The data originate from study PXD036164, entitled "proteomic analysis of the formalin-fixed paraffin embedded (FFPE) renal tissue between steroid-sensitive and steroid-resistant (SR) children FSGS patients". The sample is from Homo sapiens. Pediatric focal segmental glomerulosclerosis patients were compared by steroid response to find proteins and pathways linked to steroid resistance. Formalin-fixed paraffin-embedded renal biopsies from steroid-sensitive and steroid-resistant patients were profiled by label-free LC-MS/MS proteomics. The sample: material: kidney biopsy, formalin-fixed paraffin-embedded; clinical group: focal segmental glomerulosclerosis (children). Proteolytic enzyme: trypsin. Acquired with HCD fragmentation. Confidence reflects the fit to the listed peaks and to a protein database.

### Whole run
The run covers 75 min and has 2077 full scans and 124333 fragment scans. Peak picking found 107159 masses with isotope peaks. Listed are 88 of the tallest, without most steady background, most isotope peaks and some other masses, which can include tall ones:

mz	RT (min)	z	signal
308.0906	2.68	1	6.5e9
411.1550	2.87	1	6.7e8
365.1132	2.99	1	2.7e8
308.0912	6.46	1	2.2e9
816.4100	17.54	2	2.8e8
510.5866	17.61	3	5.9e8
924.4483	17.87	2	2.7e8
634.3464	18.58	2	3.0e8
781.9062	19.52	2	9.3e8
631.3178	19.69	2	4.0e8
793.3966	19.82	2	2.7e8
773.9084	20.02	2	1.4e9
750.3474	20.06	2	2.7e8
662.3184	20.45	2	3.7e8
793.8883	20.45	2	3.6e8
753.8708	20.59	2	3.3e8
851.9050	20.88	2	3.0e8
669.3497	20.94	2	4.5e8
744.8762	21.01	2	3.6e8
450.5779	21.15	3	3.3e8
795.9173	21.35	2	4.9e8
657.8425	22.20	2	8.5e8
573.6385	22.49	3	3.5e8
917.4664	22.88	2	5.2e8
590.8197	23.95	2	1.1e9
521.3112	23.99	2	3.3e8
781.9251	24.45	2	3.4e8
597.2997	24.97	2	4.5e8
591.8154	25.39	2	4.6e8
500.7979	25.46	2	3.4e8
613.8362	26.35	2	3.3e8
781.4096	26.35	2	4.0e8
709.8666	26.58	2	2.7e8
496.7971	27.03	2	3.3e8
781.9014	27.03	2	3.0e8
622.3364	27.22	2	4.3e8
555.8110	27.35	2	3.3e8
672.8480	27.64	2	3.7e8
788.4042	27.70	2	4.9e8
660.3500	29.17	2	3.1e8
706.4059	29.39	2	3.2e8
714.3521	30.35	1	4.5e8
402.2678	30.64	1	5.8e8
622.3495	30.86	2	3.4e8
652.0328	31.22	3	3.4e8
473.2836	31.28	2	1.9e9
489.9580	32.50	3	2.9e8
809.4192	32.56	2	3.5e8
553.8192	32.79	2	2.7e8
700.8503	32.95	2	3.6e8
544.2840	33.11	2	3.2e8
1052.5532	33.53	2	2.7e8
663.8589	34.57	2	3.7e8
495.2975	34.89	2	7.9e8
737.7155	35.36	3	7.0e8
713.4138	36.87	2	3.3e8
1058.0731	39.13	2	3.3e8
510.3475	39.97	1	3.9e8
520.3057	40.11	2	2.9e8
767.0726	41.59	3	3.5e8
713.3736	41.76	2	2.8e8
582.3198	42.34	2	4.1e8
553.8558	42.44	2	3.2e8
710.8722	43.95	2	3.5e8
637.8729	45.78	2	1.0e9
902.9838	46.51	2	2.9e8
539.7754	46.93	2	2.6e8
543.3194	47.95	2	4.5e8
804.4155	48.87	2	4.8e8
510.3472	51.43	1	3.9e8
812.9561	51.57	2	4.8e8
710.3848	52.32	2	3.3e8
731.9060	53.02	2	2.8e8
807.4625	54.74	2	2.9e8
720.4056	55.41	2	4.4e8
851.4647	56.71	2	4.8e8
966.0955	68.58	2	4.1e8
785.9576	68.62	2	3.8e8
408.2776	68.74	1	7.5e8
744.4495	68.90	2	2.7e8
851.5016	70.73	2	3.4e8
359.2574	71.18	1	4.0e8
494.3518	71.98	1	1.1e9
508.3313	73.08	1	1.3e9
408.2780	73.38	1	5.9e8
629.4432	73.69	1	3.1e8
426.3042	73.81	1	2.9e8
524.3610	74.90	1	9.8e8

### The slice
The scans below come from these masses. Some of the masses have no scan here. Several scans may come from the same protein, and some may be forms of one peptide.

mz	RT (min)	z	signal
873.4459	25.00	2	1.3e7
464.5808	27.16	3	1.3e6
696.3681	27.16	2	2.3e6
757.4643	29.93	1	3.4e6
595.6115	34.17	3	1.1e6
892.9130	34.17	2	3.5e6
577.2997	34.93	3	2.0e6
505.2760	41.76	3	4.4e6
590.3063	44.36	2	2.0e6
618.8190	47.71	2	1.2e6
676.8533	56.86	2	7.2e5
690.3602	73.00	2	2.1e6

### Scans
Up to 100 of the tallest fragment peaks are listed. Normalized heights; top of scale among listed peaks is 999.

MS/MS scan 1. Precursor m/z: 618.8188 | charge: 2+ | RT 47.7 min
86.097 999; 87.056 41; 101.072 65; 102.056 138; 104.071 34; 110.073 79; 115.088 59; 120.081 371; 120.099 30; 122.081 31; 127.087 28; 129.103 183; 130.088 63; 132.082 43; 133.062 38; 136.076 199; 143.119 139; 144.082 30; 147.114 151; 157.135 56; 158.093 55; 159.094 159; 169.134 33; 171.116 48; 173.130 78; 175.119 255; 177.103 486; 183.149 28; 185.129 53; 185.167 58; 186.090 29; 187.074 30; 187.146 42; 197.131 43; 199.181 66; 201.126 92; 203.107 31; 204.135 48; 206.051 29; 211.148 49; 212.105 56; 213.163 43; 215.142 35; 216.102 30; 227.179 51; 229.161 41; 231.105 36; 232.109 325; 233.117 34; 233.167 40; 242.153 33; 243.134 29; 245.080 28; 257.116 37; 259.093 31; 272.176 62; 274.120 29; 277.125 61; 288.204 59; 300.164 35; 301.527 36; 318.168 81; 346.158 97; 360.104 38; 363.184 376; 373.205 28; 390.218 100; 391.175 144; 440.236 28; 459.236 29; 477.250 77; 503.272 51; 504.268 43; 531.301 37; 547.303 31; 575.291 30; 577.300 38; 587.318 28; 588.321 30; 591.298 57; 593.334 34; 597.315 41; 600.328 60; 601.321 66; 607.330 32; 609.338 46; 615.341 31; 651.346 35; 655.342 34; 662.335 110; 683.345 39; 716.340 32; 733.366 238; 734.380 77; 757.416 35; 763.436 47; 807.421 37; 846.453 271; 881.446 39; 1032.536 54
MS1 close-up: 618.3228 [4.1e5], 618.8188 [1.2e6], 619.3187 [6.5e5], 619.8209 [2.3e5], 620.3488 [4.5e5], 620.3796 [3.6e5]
Top candidate: [Carbamidomethyl]-FWIAANSWGK 0.90
Source protein: Tubulointerstitial nephritis antigen (TINAG, Q9UJW2)
Assignments: 86.097 = immonium L/I | 87.056 = immonium N | 120.081 = immonium F | 129.103 = y1-H2O | 130.088 = y1-NH3 | 147.114 = y1 | 157.135 = int. IA-CO | 158.093 = int. AN-CO | 159.094 = immonium W | 177.103 = a1 | 185.129 = int. IA | 186.090 = int. AN | 204.135 = y2 | 274.120 = int. SW | 363.184 = a2 | 390.218 = y3 | 391.175 = b2 | 459.236 = y4-H2O | 477.250 = y4 | 504.268 = b3 | 547.303 = a4 | 575.291 = b4 | 591.298 = y5 | 662.335 = y6 | 716.340 = y7-NH3 | 733.366 = y7 | 846.453 = y8 | 1032.536 = y9

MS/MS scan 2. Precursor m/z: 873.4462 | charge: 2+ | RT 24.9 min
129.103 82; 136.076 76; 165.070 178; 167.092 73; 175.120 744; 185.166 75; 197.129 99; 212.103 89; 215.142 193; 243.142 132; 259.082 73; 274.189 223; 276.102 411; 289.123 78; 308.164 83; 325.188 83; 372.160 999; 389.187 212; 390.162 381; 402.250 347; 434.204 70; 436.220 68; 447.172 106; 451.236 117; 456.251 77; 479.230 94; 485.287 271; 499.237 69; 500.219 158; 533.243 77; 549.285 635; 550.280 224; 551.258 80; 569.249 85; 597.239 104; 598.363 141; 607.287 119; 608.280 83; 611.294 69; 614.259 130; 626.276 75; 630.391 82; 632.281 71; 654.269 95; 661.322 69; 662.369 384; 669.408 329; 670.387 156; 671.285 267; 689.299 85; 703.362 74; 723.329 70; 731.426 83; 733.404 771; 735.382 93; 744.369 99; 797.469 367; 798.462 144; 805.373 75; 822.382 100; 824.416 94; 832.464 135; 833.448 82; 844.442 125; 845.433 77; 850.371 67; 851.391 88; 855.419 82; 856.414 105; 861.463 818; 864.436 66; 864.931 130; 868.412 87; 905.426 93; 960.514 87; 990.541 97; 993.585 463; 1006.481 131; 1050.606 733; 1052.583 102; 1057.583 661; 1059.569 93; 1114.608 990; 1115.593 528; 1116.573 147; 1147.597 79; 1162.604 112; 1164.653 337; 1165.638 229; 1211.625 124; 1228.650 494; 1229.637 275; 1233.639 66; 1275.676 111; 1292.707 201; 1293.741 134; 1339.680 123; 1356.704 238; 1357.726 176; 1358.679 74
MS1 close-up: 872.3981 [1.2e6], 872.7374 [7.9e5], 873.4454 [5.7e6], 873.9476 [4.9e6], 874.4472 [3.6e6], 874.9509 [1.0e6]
Top candidate: EIM[Oxidation]QNGPVQAIM[Oxidation]QVR 0.99
Source protein: Tubulointerstitial nephritis antigen (TINAG, Q9UJW2)
Assignments: 175.120 = y1 | 197.129 = int. PV | 215.142 = a2 | 274.189 = y2 | 276.102 = int. M[Oxidation]Q | 325.188 = int. PVQ | 372.160 = b3-H2O | 389.187 = int. IM[Oxidation]Q | 402.250 = y3 | 485.287 = y4-CH4SO | 500.219 = b4-H2O | 549.285 = y4 | 614.259 = b5-H2O | 632.281 = b5 | 662.369 = y5 | 669.408 = y6-CH4SO | 671.285 = b6-H2O | 689.299 = b6 | 733.404 = y6 | 797.469 = y7-CH4SO | 844.442 = y7-NH3 | 861.463 = y7 | 864.436 = precursor-H2O^2 | 864.931 = precursor-NH3^2 | 960.514 = y8 | 993.585 = y9-CH4SO | 1050.606 = y10-CH4SO | 1057.583 = y9 | 1114.608 = y10 | 1164.653 = y11-CH4SO | 1211.625 = y11-NH3 | 1228.650 = y11 | 1292.707 = y12-CH4SO | 1339.680 = y12-NH3 | 1356.704 = y12

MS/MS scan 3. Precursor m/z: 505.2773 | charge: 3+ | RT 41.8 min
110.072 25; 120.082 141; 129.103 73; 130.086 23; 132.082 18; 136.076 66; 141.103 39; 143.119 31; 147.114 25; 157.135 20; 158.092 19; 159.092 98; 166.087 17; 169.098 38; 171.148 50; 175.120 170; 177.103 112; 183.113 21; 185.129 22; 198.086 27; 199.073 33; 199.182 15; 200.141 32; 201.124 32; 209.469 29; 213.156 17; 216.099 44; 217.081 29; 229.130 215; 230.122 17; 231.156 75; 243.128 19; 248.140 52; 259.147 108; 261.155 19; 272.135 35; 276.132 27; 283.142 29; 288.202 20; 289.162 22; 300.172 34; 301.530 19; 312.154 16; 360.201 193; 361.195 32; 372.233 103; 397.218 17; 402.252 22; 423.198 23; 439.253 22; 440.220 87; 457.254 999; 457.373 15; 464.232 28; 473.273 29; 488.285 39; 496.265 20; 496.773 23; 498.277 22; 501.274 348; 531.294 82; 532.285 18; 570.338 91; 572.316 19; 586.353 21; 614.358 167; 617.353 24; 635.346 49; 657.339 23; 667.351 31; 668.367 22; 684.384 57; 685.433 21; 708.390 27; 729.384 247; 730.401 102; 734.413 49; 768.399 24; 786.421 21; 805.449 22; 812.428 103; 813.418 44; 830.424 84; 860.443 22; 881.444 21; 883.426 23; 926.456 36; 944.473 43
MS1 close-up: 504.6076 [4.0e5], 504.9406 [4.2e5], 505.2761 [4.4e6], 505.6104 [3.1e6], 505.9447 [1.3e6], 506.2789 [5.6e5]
Top candidate: none found

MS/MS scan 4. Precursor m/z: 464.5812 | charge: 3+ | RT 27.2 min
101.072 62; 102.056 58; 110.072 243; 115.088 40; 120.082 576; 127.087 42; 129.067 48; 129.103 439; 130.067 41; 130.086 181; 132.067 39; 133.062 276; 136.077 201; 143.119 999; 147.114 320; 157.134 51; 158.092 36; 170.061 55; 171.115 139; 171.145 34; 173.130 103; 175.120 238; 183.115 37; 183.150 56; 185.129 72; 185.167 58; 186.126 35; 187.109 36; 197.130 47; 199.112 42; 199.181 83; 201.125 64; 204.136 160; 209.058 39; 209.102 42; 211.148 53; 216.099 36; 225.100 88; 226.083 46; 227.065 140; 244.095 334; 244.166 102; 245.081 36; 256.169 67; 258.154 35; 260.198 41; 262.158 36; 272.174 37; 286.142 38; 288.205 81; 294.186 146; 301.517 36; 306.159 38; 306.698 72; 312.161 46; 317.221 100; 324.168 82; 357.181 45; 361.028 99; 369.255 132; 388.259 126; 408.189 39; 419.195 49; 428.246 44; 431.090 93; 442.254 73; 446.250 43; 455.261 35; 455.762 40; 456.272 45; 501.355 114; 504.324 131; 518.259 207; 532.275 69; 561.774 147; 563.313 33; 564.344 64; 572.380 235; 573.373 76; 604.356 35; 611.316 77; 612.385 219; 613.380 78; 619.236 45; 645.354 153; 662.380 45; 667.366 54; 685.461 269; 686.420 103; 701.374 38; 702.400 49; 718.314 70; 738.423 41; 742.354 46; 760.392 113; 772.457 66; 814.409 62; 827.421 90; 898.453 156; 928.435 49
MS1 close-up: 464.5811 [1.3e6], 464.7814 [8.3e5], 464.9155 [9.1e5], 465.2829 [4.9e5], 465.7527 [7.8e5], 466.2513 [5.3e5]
Top candidate: GLVSHAC[Carbamidomethyl]YPLFK 0.99
Source protein: Tubulointerstitial nephritis antigen (TINAG, Q9UJW2)
Assignments: 110.072 = immonium H | 120.082 = immonium F | 129.103 = y1-H2O | 130.086 = y1-NH3 | 136.077 = immonium Y | 143.119 = a2 | 147.114 = y1 | 171.115 = b2 | 204.136 = y3^2 | 294.186 = y2 | 306.159 = int. VSH-H2O | 324.168 = int. VSH | 504.324 = y4 | 518.259 = y8^2 | 561.774 = y9^2 | 611.316 = y10^2 | 827.421 = y6 | 898.453 = y7
Probable co-eluting peptide: DQLALAIGK/2 at m/z 464.78, with 244.095 = b2 | 317.221 = y3 | 357.181 = b3 | 388.259 = y4 | 572.380 = y6 | 685.461 = y7

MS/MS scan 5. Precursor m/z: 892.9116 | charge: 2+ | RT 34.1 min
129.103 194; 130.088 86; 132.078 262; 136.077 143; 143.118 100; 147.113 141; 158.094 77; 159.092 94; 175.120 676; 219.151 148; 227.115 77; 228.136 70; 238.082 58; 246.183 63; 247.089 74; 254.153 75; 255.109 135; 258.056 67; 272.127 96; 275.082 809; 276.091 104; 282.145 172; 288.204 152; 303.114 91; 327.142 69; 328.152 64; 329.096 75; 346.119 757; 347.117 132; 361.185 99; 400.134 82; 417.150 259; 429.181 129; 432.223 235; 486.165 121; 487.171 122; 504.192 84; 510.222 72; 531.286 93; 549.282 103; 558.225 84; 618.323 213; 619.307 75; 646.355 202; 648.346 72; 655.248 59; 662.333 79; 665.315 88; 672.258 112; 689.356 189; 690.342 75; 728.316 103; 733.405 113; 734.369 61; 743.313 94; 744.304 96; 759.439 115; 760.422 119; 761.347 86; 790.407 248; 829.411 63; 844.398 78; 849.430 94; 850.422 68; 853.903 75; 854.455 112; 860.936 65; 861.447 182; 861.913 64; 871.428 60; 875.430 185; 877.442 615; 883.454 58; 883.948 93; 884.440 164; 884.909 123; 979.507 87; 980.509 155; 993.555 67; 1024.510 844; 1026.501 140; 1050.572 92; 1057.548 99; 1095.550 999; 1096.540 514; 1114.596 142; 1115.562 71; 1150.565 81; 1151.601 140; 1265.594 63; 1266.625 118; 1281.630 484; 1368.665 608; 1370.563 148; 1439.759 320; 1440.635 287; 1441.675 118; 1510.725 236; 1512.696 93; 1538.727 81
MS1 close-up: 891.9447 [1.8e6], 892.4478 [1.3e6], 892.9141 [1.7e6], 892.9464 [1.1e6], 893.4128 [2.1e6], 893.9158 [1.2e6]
Top candidate: NC[Carbamidomethyl]AASWAFSTASVAADR 0.99
Source protein: Tubulointerstitial nephritis antigen (TINAG, Q9UJW2)
Assignments: 158.094 = y1-NH3 | 159.092 = immonium W | 175.120 = y1 | 247.089 = a2 | 258.056 = b2-NH3 | 275.082 = b2 | 303.114 = int. C[Carbamidomethyl]AA | 329.096 = b3-NH3 | 346.119 = b3 | 361.185 = y3 | 400.134 = b4-NH3 | 432.223 = y4 | 504.192 = b5 | 531.286 = y5 | 618.323 = y6 | 672.258 = b6-H2O | 689.356 = y7 | 790.407 = y8 | 877.442 = y9 | 1024.510 = y10 | 1095.550 = y11 | 1281.630 = y12 | 1368.665 = y13 | 1510.725 = y15

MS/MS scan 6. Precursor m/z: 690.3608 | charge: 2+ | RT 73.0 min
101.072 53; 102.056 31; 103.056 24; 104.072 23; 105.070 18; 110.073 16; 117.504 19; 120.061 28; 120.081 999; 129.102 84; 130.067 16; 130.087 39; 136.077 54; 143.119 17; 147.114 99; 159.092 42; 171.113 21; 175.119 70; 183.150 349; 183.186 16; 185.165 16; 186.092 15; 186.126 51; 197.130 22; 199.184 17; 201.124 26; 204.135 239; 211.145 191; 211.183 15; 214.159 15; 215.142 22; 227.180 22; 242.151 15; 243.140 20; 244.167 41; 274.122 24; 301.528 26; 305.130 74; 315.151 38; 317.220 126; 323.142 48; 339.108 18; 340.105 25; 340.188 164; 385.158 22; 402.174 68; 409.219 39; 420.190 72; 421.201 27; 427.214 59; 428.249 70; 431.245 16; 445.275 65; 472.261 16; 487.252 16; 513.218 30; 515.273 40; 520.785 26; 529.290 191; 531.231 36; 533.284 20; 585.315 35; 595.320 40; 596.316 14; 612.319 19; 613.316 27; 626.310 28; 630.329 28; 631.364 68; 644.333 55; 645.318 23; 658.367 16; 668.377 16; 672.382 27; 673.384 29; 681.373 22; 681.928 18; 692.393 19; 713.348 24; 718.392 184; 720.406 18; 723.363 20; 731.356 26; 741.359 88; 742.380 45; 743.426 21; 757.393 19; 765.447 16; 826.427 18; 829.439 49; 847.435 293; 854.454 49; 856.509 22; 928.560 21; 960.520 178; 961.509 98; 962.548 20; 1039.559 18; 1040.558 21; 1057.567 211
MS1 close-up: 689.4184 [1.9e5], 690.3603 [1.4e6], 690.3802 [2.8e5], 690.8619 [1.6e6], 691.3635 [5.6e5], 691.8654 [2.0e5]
Top candidate: [Formyl]-FFPLESWQIGK 0.75
Source protein: D-dopachrome decarboxylase (DDT, P30046), if the peptide is right
Assignments: 101.072 = immonium Q | 102.056 = immonium E | 120.081 = immonium F | 129.102 = y1-H2O | 130.087 = y1-NH3 | 143.119 = int. IG-CO | 147.114 = y1 | 159.092 = immonium W | 171.113 = int. IG | 183.150 = int. PL-CO | 186.126 = y2-H2O | 204.135 = y2 | 211.145 = int. PL | 242.151 = int. QI | 274.122 = int. SW | 305.130 = b2-H2O | 317.220 = y3 | 323.142 = b2 | 340.188 = int. PLE | 402.174 = b3-H2O | 420.190 = b3 | 428.249 = y4-NH3 | 445.275 = y4 | 515.273 = b4-H2O | 520.785 = y9-NH3^2 | 529.290 = y9^2 | 533.284 = b4 | 631.364 = y5 | 718.392 = y6 | 731.356 = b6-H2O | 741.359 = int. PLESWQ | 829.439 = y7-H2O | 847.435 = y7 | 960.520 = y8 | 1039.559 = y9-H2O | 1040.558 = y9-NH3 | 1057.567 = y9

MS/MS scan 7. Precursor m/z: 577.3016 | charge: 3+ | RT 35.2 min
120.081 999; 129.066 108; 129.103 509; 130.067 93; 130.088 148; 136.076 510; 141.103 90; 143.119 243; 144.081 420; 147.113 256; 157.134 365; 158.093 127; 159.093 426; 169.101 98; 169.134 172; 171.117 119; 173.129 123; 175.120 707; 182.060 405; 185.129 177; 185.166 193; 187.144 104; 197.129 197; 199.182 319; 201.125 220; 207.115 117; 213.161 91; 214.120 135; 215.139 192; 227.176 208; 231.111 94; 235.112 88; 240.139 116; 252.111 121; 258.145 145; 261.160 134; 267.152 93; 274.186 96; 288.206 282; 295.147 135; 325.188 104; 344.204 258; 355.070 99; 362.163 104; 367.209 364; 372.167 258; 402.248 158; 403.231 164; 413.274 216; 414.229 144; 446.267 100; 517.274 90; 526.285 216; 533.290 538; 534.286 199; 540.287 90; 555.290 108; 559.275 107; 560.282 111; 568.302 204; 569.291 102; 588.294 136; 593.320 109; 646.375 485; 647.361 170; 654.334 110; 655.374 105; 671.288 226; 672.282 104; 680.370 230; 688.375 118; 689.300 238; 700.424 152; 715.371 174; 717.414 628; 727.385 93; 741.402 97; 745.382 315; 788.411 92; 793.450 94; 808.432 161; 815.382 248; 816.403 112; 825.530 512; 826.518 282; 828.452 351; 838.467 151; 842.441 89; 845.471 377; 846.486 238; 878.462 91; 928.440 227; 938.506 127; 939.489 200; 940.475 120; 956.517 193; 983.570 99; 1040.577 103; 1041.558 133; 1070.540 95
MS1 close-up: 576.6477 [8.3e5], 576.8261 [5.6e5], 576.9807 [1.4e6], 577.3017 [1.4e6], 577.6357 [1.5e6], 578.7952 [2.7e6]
Compared with scan 2, this peptide measures about 15.99 Da lighter. Shared peaks include that scan's b6, y1, y2 and y3. Moved by the same mass: scan 2's y4 to 533.290, y5 to 646.375, y6 to 717.414, y7 to 845.471.
Top candidate: EIM[Oxidation]QNGPVQAIMQVR 0.99
Source protein: Tubulointerstitial nephritis antigen (TINAG, Q9UJW2)
Assignments: 158.093 = y1-NH3 | 175.120 = y1 | 215.139 = a2 | 267.152 = y4^2 | 274.186 = y2 | 325.188 = int. PVQ | 372.167 = b3-H2O | 402.248 = y3 | 533.290 = y4 | 534.286 = y14^3 | 646.375 = y5 | 671.288 = b6-H2O | 689.300 = b6 | 717.414 = y6 | 828.452 = y7-NH3 | 845.471 = y7

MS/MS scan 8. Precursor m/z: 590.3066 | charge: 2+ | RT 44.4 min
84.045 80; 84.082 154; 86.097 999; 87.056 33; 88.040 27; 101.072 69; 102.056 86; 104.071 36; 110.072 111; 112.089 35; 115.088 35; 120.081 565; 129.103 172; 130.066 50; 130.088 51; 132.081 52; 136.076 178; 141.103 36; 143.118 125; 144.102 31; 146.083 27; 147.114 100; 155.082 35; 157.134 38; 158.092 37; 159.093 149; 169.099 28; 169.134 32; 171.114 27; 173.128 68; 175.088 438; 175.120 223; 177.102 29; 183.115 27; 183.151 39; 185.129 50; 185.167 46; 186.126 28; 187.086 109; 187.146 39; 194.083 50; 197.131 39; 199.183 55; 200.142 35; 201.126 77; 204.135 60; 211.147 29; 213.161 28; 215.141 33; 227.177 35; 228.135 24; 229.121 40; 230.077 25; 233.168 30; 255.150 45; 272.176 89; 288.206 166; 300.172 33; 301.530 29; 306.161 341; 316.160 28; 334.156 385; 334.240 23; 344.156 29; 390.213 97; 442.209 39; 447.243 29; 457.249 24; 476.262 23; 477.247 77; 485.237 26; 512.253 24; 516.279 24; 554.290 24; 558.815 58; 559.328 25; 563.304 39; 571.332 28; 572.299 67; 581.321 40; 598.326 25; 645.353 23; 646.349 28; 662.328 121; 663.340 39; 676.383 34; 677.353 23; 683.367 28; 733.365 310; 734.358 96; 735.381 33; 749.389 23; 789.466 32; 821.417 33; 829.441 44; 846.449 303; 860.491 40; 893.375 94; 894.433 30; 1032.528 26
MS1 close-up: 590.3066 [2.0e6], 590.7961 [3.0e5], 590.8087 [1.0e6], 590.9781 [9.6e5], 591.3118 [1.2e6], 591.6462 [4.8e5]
Compared with scan 1, the neutral mass is about 57.02 Da lighter. Recurring here: that scan's y1, y2, y3, y4, y6, y7, y8 and y9. Moved by the same mass: scan 1's b2 to 334.156, b3 to 447.243.
Top candidate: FWIAANSWGK 0.99
Source protein: Tubulointerstitial nephritis antigen (TINAG, Q9UJW2)
Assignments: 84.082 = immonium K-NH3 | 86.097 = immonium L/I | 87.056 = immonium N | 120.081 = immonium F | 129.103 = y1-H2O | 130.088 = y1-NH3 | 147.114 = y1 | 157.134 = int. IA-CO | 159.093 = immonium W | 185.129 = int. IA | 186.126 = y2-H2O | 204.135 = y2 | 272.176 = int. WI-CO | 300.172 = int. WI | 306.161 = a2 | 334.156 = b2 | 344.156 = int. AANS | 390.213 = y3 | 447.243 = b3 | 477.247 = y4 | 662.328 = y6 | 733.365 = y7 | 846.449 = y8 | 1032.528 = y9

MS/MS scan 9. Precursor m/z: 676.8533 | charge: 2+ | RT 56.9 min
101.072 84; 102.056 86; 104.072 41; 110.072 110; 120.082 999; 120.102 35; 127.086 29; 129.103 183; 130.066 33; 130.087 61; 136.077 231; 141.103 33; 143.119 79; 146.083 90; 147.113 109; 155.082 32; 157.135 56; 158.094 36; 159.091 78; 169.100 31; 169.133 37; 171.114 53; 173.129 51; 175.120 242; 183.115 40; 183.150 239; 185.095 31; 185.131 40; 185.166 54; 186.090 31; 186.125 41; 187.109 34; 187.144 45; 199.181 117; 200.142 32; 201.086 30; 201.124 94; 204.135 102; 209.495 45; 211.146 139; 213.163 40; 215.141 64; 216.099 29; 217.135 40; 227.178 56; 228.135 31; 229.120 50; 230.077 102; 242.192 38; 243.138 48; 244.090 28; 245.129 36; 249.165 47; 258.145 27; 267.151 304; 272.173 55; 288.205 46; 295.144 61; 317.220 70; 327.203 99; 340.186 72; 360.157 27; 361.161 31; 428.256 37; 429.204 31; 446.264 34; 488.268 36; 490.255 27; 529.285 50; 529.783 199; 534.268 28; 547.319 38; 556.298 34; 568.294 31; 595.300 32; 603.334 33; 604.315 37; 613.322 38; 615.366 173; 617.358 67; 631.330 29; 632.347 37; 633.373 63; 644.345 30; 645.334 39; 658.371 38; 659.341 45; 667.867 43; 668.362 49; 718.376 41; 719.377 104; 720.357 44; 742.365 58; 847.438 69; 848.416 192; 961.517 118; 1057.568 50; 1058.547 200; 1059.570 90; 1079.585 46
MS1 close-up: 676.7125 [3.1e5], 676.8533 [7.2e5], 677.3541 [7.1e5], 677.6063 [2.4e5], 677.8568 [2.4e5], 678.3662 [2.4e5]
Top candidate: FFPLESWQ[Deamidated]IGK 0.99
Source protein: D-dopachrome decarboxylase (DDT, P30046)
Assignments: 102.056 = immonium E | 120.082 = immonium F | 129.103 = y1-H2O | 130.087 = y1-NH3 | 147.113 = y1 | 159.091 = immonium W | 186.125 = y2-H2O | 187.109 = y2-NH3 | 204.135 = y2 | 267.151 = a2 | 295.144 = b2 | 317.220 = y3 | 340.186 = int. PLE | 428.256 = y4-H2O | 446.264 = y4 | 529.783 = y9^2 | 632.347 = y5 | 719.377 = y6 | 848.416 = y7 | 961.517 = y8 | 1058.547 = y9

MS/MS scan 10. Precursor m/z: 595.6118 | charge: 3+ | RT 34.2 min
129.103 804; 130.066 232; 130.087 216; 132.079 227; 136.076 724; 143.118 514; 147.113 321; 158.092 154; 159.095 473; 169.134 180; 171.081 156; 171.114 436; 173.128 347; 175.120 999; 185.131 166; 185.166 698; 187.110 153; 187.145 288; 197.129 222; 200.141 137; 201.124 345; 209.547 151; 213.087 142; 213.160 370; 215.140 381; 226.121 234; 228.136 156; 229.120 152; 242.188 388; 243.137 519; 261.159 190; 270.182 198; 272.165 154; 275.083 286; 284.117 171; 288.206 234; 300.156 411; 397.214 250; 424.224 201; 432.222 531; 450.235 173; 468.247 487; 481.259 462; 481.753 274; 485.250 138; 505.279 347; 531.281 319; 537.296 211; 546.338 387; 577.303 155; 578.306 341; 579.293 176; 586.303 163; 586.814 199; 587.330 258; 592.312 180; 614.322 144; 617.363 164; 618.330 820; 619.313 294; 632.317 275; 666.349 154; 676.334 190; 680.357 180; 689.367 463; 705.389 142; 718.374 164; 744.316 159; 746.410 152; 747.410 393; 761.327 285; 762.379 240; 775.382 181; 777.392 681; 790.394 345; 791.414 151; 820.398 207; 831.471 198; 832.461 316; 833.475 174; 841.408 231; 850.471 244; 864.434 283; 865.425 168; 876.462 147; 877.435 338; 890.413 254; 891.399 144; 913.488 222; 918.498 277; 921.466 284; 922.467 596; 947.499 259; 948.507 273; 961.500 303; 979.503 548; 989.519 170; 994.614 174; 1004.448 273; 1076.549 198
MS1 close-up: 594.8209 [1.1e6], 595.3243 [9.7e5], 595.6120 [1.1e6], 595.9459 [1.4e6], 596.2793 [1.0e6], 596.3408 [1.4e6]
The same neutral mass as scan 5, in a different charge state and at about the same time. Shared peaks include scan 5's b2, y1, y4, y5, y6, y7, y8 and y9.
Top candidate: NC[Carbamidomethyl]AASWAFSTASVAADR 0.99
Source protein: Tubulointerstitial nephritis antigen (TINAG, Q9UJW2)
Assignments: 158.092 = y1-NH3 | 159.095 = immonium W | 175.120 = y1 | 275.083 = b2 | 432.222 = y4 | 531.281 = y5 | 618.330 = y6 | 632.317 = y12-H2O^2 | 689.367 = y7 | 790.394 = y8 | 877.435 = y9

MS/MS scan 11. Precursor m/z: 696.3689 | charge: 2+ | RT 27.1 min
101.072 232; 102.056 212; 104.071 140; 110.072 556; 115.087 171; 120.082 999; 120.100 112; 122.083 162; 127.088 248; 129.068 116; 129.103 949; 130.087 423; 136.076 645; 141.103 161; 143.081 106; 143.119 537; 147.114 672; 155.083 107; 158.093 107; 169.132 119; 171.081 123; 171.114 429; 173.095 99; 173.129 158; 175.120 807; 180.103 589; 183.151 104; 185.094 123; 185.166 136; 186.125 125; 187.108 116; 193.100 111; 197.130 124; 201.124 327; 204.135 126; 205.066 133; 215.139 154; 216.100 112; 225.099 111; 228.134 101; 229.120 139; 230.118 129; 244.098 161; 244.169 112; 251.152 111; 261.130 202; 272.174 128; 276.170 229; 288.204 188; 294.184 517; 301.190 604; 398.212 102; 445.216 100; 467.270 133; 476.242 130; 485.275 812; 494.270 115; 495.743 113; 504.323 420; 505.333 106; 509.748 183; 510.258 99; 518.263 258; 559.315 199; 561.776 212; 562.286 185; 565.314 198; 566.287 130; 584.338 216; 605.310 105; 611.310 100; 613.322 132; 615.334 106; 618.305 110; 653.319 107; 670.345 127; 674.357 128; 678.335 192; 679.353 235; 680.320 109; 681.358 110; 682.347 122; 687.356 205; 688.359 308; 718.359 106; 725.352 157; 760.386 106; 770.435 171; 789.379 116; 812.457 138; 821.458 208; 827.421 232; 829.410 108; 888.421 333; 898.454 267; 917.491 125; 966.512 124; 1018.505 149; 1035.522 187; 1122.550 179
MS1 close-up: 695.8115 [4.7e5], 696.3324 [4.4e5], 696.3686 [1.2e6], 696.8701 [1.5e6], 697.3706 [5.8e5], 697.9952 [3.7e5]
The same neutral mass as scan 4, at another charge and at about the same time. The peaks in common include that scan's y1, y2, y4, y6, y7, y8^2, y9^2 and y10^2.
Top candidate: GLVSHAC[Carbamidomethyl]YPLFK 0.99
Source protein: Tubulointerstitial nephritis antigen (TINAG, Q9UJW2)
Assignments: 110.072 = immonium H | 120.082 = immonium F | 129.103 = y1-H2O | 130.087 = y1-NH3 | 136.076 = immonium Y | 143.119 = a2 | 147.114 = y1 | 171.114 = b2 | 294.184 = y2 | 494.270 = b5 | 504.323 = y4 | 509.748 = y8-NH3^2 | 518.263 = y8^2 | 561.776 = y9^2 | 565.314 = b6 | 611.310 = y10^2 | 687.356 = precursor-H2O^2 | 725.352 = b7 | 827.421 = y6 | 888.421 = b8 | 898.454 = y7 | 1018.505 = y8-NH3 | 1035.522 = y8 | 1122.550 = y9

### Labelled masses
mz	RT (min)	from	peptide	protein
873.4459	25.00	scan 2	EIM[Oxidation]QNGPVQAIM[Oxidation]QVR	TINAG
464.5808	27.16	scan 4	GLVSHAC[Carbamidomethyl]YPLFK	TINAG
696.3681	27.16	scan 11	GLVSHAC[Carbamidomethyl]YPLFK	TINAG
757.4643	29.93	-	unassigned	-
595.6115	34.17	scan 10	NC[Carbamidomethyl]AASWAFSTASVAADR	TINAG
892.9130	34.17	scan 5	NC[Carbamidomethyl]AASWAFSTASVAADR	TINAG
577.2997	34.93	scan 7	EIM[Oxidation]QNGPVQAIMQVR	TINAG
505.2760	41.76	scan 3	unassigned	-
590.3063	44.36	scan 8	FWIAANSWGK	TINAG
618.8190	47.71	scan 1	[Carbamidomethyl]-FWIAANSWGK	TINAG
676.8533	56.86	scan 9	FFPLESWQ[Deamidated]IGK	DDT
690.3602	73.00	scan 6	[Formyl]-FFPLESWQIGK (uncertain)	DDT, if the peptide is right

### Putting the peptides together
- Scans 1, 2, 4, 5, 7, 8, 10 and 11: 4 peptides of Tubulointerstitial nephritis antigen (TINAG, Q9UJW2). These scans cover residues 239-255, 300-311, 367-381 and 431-440 of its 476 residues.